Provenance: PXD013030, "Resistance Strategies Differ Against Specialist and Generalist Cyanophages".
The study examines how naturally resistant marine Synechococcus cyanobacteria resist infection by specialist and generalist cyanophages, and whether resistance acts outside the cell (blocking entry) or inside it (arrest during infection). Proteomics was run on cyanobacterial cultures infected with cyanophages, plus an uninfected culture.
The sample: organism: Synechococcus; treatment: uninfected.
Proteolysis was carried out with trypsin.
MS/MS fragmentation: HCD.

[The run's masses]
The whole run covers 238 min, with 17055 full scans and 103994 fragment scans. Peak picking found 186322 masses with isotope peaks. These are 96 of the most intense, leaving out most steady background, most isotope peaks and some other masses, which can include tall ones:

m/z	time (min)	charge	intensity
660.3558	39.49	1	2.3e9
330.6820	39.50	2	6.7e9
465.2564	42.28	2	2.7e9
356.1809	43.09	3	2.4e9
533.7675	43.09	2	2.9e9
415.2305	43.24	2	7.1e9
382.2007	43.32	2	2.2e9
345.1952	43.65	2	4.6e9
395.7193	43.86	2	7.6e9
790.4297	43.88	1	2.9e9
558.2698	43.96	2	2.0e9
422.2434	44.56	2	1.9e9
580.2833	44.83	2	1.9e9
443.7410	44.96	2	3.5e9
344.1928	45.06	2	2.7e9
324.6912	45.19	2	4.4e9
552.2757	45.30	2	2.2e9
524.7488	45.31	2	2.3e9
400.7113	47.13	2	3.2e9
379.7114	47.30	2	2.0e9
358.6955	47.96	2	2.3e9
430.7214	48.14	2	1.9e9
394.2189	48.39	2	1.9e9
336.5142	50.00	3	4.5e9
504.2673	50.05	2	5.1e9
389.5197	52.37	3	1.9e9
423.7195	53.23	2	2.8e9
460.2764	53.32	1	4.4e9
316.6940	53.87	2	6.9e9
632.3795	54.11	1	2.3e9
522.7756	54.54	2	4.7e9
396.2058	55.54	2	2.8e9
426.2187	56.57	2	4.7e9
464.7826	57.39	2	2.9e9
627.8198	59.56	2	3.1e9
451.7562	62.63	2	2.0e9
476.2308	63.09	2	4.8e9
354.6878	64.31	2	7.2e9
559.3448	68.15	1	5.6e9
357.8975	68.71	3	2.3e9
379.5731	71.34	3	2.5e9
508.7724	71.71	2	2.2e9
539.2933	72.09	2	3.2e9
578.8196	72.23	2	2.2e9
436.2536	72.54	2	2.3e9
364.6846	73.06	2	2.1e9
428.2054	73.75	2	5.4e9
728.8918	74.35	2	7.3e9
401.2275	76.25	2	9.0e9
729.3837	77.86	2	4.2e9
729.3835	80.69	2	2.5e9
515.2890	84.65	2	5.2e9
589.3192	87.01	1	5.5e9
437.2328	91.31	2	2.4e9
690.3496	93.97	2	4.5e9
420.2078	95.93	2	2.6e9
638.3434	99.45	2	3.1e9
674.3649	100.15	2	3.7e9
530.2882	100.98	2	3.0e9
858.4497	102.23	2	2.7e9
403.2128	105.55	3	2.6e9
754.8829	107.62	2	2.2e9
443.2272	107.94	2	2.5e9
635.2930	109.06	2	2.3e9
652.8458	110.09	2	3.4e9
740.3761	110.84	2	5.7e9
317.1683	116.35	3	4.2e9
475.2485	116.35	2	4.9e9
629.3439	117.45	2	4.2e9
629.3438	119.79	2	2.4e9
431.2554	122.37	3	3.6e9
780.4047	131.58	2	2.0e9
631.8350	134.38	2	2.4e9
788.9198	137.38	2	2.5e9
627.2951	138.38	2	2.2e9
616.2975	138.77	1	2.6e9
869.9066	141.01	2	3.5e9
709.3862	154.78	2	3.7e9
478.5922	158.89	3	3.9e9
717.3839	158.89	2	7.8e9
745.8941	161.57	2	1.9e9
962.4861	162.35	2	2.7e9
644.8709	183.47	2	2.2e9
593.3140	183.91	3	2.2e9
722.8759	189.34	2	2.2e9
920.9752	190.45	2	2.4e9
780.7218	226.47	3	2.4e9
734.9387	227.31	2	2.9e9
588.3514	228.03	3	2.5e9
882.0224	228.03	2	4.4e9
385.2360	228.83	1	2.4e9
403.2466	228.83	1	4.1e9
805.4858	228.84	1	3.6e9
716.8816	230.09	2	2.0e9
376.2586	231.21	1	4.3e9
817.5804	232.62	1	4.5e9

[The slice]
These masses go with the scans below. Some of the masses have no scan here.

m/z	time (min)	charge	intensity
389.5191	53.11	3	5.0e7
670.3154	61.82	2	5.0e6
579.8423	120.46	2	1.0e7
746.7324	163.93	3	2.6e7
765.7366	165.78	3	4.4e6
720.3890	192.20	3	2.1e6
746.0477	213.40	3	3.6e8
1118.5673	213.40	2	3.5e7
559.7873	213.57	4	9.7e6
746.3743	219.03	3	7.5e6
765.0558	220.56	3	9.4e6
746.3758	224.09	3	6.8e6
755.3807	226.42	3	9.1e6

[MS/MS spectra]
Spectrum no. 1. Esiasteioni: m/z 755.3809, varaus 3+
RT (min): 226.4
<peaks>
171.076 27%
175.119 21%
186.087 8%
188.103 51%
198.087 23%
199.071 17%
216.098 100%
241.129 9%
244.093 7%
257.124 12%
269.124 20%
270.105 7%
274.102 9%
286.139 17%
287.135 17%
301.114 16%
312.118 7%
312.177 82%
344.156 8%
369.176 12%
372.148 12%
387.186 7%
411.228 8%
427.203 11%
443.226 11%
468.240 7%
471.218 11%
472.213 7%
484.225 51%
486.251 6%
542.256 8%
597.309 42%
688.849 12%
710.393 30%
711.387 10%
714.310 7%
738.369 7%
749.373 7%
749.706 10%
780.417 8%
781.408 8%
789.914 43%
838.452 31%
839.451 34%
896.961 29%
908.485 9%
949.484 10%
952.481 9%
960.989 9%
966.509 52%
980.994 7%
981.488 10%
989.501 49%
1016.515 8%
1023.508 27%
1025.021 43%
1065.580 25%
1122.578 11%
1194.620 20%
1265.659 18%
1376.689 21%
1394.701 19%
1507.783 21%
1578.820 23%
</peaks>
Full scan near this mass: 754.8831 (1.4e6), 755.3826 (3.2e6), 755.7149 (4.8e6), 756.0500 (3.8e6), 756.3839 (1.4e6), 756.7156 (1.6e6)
Fragment annotation: 175.119 y1; 312.177 y2; 427.203 y3; 484.225 y4; 597.309 y5; 710.393 y6; 838.452 y7; 966.509 y8; 1065.580 y9; 1194.620 y10; 1265.659 y11; 1394.701 y12; 1507.783 y13; 1578.820 y14; 789.914 y14^2; 839.451 y15^2; 896.961 y16^2; 960.989 y17^2; 989.501 y18^2; 1025.021 y19^2; 216.098 b2; 287.135 b3; 344.156 b4; 472.213 b5; 949.484 y8-17; 1376.689 y12-18; 688.849 y12-18^2; 781.408 y14-17^2; 952.481 y17-17^2; 980.994 y18-17^2; 1016.515 y19-17^2; 198.087 b2-18; 199.071 b2-17; 269.124 b3-18; 270.105 b3-17; 188.103 a2; 749.373 parent-18^3; 749.706 parent-17^3; 186.087 internal-GQ; 244.093 internal-QD; 257.124 internal-QQ; 286.139 internal-DVA; 301.114 internal-GQD; 372.148 internal-AGQD; 981.488 y18-17^2 isotope
Peptide candidates:
1. NTAGQDVALT(+27.99)AEVQQLLGDHR (confidence 0.90)

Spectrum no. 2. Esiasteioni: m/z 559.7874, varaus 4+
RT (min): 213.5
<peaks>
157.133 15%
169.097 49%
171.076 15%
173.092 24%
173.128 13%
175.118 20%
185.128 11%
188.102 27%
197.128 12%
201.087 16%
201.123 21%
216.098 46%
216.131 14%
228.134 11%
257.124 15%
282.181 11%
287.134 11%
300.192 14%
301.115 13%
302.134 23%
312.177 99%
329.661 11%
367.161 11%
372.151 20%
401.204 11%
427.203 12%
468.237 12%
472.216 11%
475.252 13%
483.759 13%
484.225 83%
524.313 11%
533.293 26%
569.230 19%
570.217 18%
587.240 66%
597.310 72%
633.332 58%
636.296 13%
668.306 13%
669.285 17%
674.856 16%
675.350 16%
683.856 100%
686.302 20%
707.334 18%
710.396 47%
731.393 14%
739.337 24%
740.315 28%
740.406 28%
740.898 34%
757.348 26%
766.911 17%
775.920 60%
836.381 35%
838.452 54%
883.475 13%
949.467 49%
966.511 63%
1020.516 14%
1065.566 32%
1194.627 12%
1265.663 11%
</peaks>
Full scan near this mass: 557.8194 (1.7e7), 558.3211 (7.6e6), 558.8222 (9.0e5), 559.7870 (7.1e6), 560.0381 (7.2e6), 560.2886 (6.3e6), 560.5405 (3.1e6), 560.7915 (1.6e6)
Compared with scan 1, this peptide measures about 28.00 Da lighter. Recurring here: that scan's y4, y5, y6, y7, y8, y9, y10 and y11. Shifted by that mass, divided by the ion's charge: that scan's y14^2 to 775.920.
Fragment annotation: 175.118 y1; 312.177 y2; 427.203 y3; 484.225 y4; 597.310 y5; 710.396 y6; 838.452 y7; 966.511 y8; 483.759 y8^2; 1065.566 y9; 533.293 y9^2; 1194.627 y10; 1265.663 y11; 633.332 y11^2; 683.856 y12^2; 740.406 y13^2; 775.920 y14^2; 216.098 b2; 287.134 b3; 472.216 b5; 587.240 b6; 686.302 b7; 757.348 b8; 475.252 y8-17^2; 674.856 y12-18^2; 675.350 y12-17^2; 731.393 y13-18^2; 766.911 y14-18^2; 569.230 b6-18; 570.217 b6-17; 668.306 b7-18; 669.285 b7-17; 739.337 b8-18; 740.315 b8-17; 188.102 a2; 157.133 internal-AL-28; 173.092 internal-TA; 185.128 internal-AL; 201.087 internal-AE; 228.134 internal-VQ; 257.124 internal-QQ; 301.115 internal-GQD; 302.134 internal-TAE; 372.151 internal-AGQD; 401.204 internal-TAEV
Peptide candidates:
1. NTAGQDVALTAEVQQLLGDHR (confidence 0.99)

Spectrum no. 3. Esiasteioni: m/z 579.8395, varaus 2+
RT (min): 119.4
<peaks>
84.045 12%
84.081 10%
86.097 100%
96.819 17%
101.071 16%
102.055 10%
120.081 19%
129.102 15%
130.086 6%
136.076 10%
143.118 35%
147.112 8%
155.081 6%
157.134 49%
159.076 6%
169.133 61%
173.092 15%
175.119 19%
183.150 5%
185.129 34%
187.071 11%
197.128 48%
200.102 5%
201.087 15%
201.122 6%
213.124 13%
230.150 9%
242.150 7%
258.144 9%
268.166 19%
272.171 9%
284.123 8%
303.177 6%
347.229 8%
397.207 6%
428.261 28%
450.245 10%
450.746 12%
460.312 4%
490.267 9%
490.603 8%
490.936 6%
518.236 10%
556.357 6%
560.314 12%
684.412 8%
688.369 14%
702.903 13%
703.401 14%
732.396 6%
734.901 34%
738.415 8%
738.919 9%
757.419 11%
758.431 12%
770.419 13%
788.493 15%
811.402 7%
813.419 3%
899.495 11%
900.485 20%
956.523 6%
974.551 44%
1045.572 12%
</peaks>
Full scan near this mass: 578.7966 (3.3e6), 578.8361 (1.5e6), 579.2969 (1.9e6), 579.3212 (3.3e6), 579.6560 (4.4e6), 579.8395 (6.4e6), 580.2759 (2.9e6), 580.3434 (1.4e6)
Fragment annotation: 147.112 y1; 347.229 y3; 460.312 y4; 788.493 y7; 974.551 y9; 185.129 b2; 242.150 b3; 129.102 y1-18; 130.086 y1-17; 157.134 a2; 84.045 immonium E-18; 84.081 immonium K-17; 86.097 immonium L/I; 102.055 immonium E
Peptide candidates:
1. LAGETNLLTVK (confidence 0.99)

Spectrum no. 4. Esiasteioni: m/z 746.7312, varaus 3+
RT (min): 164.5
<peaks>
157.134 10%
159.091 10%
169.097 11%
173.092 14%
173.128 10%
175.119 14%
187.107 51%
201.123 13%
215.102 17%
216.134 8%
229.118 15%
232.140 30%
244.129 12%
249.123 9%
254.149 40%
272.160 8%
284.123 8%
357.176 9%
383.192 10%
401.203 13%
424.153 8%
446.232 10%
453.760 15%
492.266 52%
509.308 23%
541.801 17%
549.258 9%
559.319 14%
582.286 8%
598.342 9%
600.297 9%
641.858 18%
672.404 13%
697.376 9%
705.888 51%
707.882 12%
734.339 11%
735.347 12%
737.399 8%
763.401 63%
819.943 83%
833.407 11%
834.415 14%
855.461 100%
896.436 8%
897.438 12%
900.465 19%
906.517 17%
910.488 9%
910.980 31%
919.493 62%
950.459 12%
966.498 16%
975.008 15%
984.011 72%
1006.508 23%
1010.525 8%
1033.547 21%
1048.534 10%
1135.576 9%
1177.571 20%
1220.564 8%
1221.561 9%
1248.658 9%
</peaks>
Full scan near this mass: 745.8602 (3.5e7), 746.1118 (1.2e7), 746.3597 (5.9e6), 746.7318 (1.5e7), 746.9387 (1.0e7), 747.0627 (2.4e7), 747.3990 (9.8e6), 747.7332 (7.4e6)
Fragment annotation: 175.119 y1; 492.266 y8^2; 541.801 y9^2; 598.342 y10^2; 641.858 y11^2; 705.888 y12^2; 763.401 y13^2; 819.943 y14^2; 855.461 y15^2; 919.493 y16^2; 984.011 y17^2; 1033.547 y18^2; 173.092 b2; 272.160 b3; 401.203 b4; 600.297 b6; 244.129 y4-17^2; 966.498 y8-17; 697.376 y12-17^2; 910.488 y16-18^2; 910.980 y16-17^2; 975.008 y17-18^2; 254.149 b3-18; 383.192 b4-18; 582.286 b6-18; 173.128 internal-TV-28; 201.123 internal-TV; 229.118 internal-VE; 357.176 internal-VEQ
Peptide candidates:
1. ATVEQALDQSLVPERPESLR (confidence 0.99)

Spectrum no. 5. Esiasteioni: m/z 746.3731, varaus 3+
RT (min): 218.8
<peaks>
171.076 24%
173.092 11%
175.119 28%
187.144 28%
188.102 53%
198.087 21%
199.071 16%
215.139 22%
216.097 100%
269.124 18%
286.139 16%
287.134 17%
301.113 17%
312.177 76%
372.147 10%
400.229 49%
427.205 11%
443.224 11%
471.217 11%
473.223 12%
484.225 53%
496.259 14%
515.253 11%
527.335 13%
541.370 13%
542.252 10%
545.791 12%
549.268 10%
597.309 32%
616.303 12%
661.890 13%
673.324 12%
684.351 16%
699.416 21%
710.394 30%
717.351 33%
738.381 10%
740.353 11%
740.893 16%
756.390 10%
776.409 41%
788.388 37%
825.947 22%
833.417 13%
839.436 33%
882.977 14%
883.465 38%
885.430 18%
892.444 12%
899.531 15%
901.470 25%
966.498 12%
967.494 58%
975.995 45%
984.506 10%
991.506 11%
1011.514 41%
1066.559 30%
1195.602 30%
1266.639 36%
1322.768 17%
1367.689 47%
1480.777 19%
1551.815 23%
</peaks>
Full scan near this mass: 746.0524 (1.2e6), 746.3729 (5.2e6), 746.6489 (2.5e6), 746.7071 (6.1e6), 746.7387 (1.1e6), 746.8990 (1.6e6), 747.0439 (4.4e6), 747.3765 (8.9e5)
Against scan 2, the neutral mass is about 0.98 Da heavier. Shared peaks include scan 2's b2, b3, y1, y2, y3, y4, y5 and y6. Moved by the same mass: scan 2's y7 to 839.436, y8 to 967.494, y9 to 1066.559, y10 to 1195.602, y11 to 1266.639.
Fragment annotation: 175.119 y1; 312.177 y2; 427.205 y3; 484.225 y4; 597.309 y5; 710.394 y6; 839.436 y7; 967.494 y8; 1066.559 y9; 1195.602 y10; 1266.639 y11; 1367.689 y12; 684.351 y12^2; 1480.777 y13; 740.893 y13^2; 1551.815 y14; 776.409 y14^2; 825.947 y15^2; 975.995 y18^2; 1011.514 y19^2; 216.097 b2; 287.134 b3; 198.087 b2-18; 199.071 b2-17; 269.124 b3-18; 188.102 a2; 173.092 internal-TA; 187.144 internal-LT-28; 215.139 internal-LT; 286.139 internal-DVA; 301.113 internal-GQD
Peptide candidates:
1. NTAGQDVALTAEVQQ(+0.98)LLGDHR (confidence 0.95)

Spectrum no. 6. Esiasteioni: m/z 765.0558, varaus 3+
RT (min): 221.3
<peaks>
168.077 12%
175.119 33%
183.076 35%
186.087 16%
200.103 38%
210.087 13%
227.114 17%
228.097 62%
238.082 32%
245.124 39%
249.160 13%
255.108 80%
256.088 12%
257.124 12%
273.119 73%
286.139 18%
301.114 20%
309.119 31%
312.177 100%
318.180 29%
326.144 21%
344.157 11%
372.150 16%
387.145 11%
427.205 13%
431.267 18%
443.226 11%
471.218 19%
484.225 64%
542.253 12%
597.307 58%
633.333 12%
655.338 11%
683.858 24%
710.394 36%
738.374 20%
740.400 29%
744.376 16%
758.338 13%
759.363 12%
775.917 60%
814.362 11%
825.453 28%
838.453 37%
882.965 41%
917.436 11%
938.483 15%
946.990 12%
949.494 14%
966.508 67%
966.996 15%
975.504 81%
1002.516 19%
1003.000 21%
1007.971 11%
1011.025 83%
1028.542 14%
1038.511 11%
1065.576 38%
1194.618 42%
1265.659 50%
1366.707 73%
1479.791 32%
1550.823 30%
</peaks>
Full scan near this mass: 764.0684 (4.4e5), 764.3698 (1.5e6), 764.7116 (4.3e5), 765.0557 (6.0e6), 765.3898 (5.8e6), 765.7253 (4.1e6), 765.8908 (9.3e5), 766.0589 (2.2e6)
Against scan 2, the neutral mass is about 57.03 Da heavier. Shared peaks include that scan's y8, y9, y10, y11, y11^2, y12^2, y13^2 and y14^2. Shifted by that mass: scan 2's b2 to 273.119, b3 to 344.157, b8 to 814.362.
Fragment annotation: 175.119 y1; 312.177 y2; 427.205 y3; 484.225 y4; 597.307 y5; 710.394 y6; 838.453 y7; 966.508 y8; 1065.576 y9; 1194.618 y10; 1265.659 y11; 633.333 y11^2; 1366.707 y12; 683.858 y12^2; 1479.791 y13; 740.400 y13^2; 1550.823 y14; 775.917 y14^2; 825.453 y15^2; 882.965 y16^2; 946.990 y17^2; 975.504 y18^2; 1011.025 y19^2; 273.119 b2; 344.157 b3; 814.362 b8; 949.494 y8-17; 938.483 y17-17^2; 966.996 y18-17^2; 1002.516 y19-17^2; 255.108 b2-18; 326.144 b3-18; 245.124 a2; 186.087 internal-GQ; 257.124 internal-QQ; 286.139 internal-DVA; 301.114 internal-GQD; 372.150 internal-AGQD
Peptide candidates:
1. (+57.02)-NTAGQDVALTAEVQQLLGDHR (confidence 0.65)

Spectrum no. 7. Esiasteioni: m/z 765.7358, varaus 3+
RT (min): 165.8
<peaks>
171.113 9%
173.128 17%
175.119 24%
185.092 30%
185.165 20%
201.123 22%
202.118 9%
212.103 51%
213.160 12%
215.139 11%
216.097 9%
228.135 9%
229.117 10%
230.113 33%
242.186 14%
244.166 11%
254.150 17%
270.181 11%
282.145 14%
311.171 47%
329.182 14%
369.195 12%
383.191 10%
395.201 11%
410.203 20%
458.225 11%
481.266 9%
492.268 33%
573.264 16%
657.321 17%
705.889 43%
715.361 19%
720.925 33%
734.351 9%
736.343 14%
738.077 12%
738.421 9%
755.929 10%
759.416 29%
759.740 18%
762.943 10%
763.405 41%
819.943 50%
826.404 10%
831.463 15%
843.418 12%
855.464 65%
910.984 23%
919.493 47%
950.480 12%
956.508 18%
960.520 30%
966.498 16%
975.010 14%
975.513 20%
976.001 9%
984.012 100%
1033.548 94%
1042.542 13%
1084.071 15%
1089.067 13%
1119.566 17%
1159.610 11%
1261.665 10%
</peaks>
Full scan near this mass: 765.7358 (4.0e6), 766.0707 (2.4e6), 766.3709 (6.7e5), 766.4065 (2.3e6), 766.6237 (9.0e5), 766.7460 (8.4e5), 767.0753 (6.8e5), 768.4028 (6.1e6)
Compared with scan 4, this peptide measures about 57.01 Da heavier. Recurring here: scan 4's y8^2, y12^2, y13^2, y14^2, y15^2, y16^2, y17^2 and y18^2. Moved by the same mass: scan 4's b3 to 329.182, b4 to 458.225, b6 to 657.321.
Fragment annotation: 175.119 y1; 492.268 y8^2; 705.889 y12^2; 763.405 y13^2; 819.943 y14^2; 855.464 y15^2; 919.493 y16^2; 984.012 y17^2; 1033.548 y18^2; 1084.071 y19^2; 230.113 b2; 329.182 b3; 458.225 b4; 657.321 b6; 966.498 y8-17; 910.984 y16-17^2; 975.010 y17-18^2; 212.103 b2-18; 311.171 b3-18; 202.118 a2; 759.740 parent-18^3; 173.128 internal-TV-28; 185.165 internal-LV-28; 201.123 internal-TV; 213.160 internal-LV; 216.097 internal-QS; 229.117 internal-VE; 975.513 y17-18^2 isotope
Peptide candidates:
1. (+57.02)-ATVEQALDQSLVPERPESLR (confidence 0.85)

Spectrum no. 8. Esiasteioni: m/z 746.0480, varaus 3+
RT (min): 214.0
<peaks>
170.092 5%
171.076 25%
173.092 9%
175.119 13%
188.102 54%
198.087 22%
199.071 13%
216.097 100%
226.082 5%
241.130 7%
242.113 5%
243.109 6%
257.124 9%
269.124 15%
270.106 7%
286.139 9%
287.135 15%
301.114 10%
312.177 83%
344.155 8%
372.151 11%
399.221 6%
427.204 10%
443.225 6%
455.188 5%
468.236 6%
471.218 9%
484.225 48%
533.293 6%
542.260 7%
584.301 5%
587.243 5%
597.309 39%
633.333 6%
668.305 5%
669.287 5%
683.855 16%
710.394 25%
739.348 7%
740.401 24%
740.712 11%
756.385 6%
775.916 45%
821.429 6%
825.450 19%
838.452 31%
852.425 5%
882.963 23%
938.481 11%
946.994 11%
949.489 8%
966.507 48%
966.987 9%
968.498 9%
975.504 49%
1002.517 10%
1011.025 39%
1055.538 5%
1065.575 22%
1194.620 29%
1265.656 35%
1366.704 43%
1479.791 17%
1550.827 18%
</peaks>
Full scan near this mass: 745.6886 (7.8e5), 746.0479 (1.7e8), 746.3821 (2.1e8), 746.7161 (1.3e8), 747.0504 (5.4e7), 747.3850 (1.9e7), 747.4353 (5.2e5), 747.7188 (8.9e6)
The same neutral mass as scan 2, at another charge and at about the same time. Shared peaks include that scan's y9, y9^2, y10, y11, y11^2, y12^2, y13^2 and y14^2.
Fragment annotation: 175.119 y1; 312.177 y2; 427.204 y3; 484.225 y4; 597.309 y5; 710.394 y6; 838.452 y7; 966.507 y8; 1065.575 y9; 533.293 y9^2; 1194.620 y10; 1265.656 y11; 633.333 y11^2; 1366.704 y12; 683.855 y12^2; 1479.791 y13; 740.401 y13^2; 1550.827 y14; 775.916 y14^2; 825.450 y15^2; 882.963 y16^2; 946.994 y17^2; 975.504 y18^2; 1011.025 y19^2; 216.097 b2; 287.135 b3; 344.155 b4; 587.243 b6; 821.429 y7-17; 949.489 y8-17; 938.481 y17-17^2; 966.987 y18-17^2; 1002.517 y19-17^2; 198.087 b2-18; 199.071 b2-17; 269.124 b3-18; 270.106 b3-17; 455.188 b5-17; 669.287 b7-17; 852.425 b9-18; 188.102 a2; 173.092 internal-TA; 257.124 internal-QQ; 286.139 internal-DVA; 301.114 internal-GQD; 372.151 internal-AGQD; 399.221 internal-DVAL
Peptide candidates:
1. NTAGQDVALTAEVQQLLGDHR (confidence 0.99)

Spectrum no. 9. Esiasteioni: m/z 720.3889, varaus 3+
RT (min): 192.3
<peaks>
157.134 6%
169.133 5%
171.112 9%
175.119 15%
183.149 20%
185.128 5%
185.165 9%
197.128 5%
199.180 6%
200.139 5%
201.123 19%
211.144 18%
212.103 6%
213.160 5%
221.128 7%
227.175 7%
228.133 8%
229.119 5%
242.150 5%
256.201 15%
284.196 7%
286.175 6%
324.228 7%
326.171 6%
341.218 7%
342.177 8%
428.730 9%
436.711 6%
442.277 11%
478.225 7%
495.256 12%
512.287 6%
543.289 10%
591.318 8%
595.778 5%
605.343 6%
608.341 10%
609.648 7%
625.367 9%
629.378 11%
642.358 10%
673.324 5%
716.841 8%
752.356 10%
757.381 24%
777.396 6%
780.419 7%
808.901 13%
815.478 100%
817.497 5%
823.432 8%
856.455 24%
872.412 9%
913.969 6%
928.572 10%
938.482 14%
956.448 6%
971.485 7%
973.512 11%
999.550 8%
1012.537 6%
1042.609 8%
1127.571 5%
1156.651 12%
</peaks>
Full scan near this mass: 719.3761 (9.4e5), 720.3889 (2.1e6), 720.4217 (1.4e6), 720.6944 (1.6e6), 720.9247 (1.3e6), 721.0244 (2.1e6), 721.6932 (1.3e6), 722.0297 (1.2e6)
Fragment annotation: 175.119 y1; 629.378 y5; 938.482 y17^2; 171.112 b1; 284.196 b2; 341.218 b3; 757.381 b14-17^2; 256.201 a2
Peptide candidates:
1. (+57.02)-IIGLEQGADDYLGKPFLPR (confidence 0.30)

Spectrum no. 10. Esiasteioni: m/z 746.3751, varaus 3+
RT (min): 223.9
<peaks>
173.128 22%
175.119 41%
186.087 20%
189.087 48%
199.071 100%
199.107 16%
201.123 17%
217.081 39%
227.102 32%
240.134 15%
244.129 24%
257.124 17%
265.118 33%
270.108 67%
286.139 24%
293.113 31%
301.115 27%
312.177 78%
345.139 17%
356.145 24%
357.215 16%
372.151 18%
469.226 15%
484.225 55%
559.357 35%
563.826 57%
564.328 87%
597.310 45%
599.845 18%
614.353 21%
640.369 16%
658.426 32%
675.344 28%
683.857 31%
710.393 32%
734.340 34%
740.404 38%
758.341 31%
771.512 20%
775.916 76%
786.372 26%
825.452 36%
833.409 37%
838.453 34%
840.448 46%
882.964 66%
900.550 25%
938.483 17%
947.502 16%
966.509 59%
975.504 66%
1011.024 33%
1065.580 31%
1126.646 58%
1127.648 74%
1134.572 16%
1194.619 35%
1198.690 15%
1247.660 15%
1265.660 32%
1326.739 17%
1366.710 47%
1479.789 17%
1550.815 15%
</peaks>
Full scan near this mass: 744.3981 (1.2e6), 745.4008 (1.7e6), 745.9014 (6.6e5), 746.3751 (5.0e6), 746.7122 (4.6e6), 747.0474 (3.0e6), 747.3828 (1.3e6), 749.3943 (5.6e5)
Same precursor as scan 5, but 5 min later. A modification may sit on another residue here, which would move the fragments between the two sites. Recurring here: scan 5's y1, y2, y4, y5 and y6.
Fragment annotation: 175.119 y1; 312.177 y2; 484.225 y4; 597.310 y5; 710.393 y6; 838.453 y7; 966.509 y8; 1065.580 y9; 1194.619 y10; 1265.660 y11; 1366.710 y12; 683.857 y12^2; 1479.789 y13; 740.404 y13^2; 1550.815 y14; 775.916 y14^2; 825.452 y15^2; 882.964 y16^2; 975.504 y18^2; 1011.024 y19^2; 217.081 b2; 345.139 b4; 675.344 y12-17^2; 938.483 y17-17^2; 199.071 b2-18; 270.108 b3-18; 189.087 a2; 186.087 internal-GQ; 257.124 internal-QQ; 286.139 internal-DVA; 301.115 internal-GQD; 357.215 internal-ALTA; 372.151 internal-AGQD
Peptide candidates:
1. N(+0.98)TAGQDVALTAEVQQLLGDHR (confidence 0.95)

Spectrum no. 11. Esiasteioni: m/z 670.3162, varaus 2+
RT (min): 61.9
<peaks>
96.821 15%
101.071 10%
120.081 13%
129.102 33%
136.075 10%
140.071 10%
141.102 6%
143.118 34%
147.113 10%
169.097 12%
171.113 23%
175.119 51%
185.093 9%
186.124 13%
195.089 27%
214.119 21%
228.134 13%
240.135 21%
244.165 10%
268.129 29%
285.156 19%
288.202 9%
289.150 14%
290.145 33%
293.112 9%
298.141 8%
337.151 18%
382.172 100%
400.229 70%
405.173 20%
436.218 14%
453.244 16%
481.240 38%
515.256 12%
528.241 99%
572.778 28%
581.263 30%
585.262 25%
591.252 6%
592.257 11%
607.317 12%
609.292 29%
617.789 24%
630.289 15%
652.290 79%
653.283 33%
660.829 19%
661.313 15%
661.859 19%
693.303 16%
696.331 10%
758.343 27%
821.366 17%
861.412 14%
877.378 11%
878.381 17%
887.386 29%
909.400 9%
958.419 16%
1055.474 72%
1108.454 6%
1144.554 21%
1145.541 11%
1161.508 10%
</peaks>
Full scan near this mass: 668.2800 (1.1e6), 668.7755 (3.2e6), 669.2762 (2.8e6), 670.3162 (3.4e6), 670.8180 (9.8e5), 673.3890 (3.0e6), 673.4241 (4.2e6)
Fragment annotation: 175.119 y1; 400.229 y3; 515.256 y4; 630.289 y5; 758.343 y6; 887.386 y7; 958.419 y8; 1055.474 y9; 528.241 y9^2; 585.262 y10^2; 171.113 b2; 285.156 b3; 453.244 b5; 268.129 b3-17; 436.218 b5-17; 143.118 a2; 661.313 parent-18^2; 298.141 internal-PAE; 101.071 immonium Q
Peptide candidates:
1. GLNPAEQDDPQR (confidence 0.99)

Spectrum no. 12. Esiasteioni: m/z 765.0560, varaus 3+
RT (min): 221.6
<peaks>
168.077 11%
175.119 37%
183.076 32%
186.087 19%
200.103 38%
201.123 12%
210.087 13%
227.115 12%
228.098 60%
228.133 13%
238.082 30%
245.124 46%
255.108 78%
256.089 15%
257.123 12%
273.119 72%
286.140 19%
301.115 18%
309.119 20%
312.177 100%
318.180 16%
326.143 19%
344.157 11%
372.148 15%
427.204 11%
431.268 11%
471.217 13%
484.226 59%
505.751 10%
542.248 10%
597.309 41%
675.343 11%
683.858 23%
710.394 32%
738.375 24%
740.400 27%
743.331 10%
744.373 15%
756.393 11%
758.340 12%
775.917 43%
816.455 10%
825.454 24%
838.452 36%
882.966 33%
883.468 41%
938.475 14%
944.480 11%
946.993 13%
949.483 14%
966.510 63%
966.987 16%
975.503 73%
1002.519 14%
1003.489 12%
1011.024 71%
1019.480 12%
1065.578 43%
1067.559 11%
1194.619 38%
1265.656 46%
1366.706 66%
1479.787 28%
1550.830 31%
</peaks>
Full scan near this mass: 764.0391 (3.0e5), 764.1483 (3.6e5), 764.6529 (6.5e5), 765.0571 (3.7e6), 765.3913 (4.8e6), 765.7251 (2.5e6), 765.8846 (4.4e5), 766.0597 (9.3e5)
Compared with scan 8, this peptide measures about 57.02 Da heavier. The peaks in common include that scan's y13^2, y14, y14^2, y15^2, y16^2, y17^2, y18^2 and y19^2. Moved by the same mass: that scan's b2 to 273.119, b3 to 344.157.
Fragment annotation: 175.119 y1; 312.177 y2; 427.204 y3; 484.226 y4; 597.309 y5; 710.394 y6; 838.452 y7; 966.510 y8; 1065.578 y9; 1194.619 y10; 1265.656 y11; 1366.706 y12; 683.858 y12^2; 1479.787 y13; 740.400 y13^2; 1550.830 y14; 775.917 y14^2; 825.454 y15^2; 882.966 y16^2; 946.993 y17^2; 975.503 y18^2; 1011.024 y19^2; 273.119 b2; 344.157 b3; 743.331 b7; 949.483 y8-17; 675.343 y12-17^2; 938.475 y17-17^2; 966.987 y18-17^2; 255.108 b2-18; 256.089 b2-17; 326.143 b3-18; 245.124 a2; 186.087 internal-GQ; 228.133 internal-VQ; 257.123 internal-QQ; 286.140 internal-DVA; 301.115 internal-GQD; 372.148 internal-AGQD; 883.468 y16^2 isotope
Peptide candidates:
1. (+57.02)-NTAGQDVALTAEVQQLLGDHR (confidence 0.65)

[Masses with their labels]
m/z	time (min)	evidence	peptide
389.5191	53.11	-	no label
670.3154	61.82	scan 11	GLNPAEQDDPQR
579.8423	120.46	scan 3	LAGETNLLTVK
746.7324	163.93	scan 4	ATVEQALDQSLVPERPESLR
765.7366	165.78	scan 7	(+57.02)-ATVEQALDQSLVPERPESLR
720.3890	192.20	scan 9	(+57.02)-IIGLEQGADDYLGKPFLPR (only a guess)
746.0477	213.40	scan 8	NTAGQDVALTAEVQQLLGDHR
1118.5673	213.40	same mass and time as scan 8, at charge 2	NTAGQDVALTAEVQQLLGDHR
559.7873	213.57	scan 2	NTAGQDVALTAEVQQLLGDHR
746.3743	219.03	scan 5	NTAGQDVALTAEVQQ(+0.98)LLGDHR
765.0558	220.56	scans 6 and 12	(+57.02)-NTAGQDVALTAEVQQLLGDHR (uncertain)
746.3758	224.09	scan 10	N(+0.98)TAGQDVALTAEVQQLLGDHR
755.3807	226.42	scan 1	NTAGQDVALT(+27.99)AEVQQLLGDHR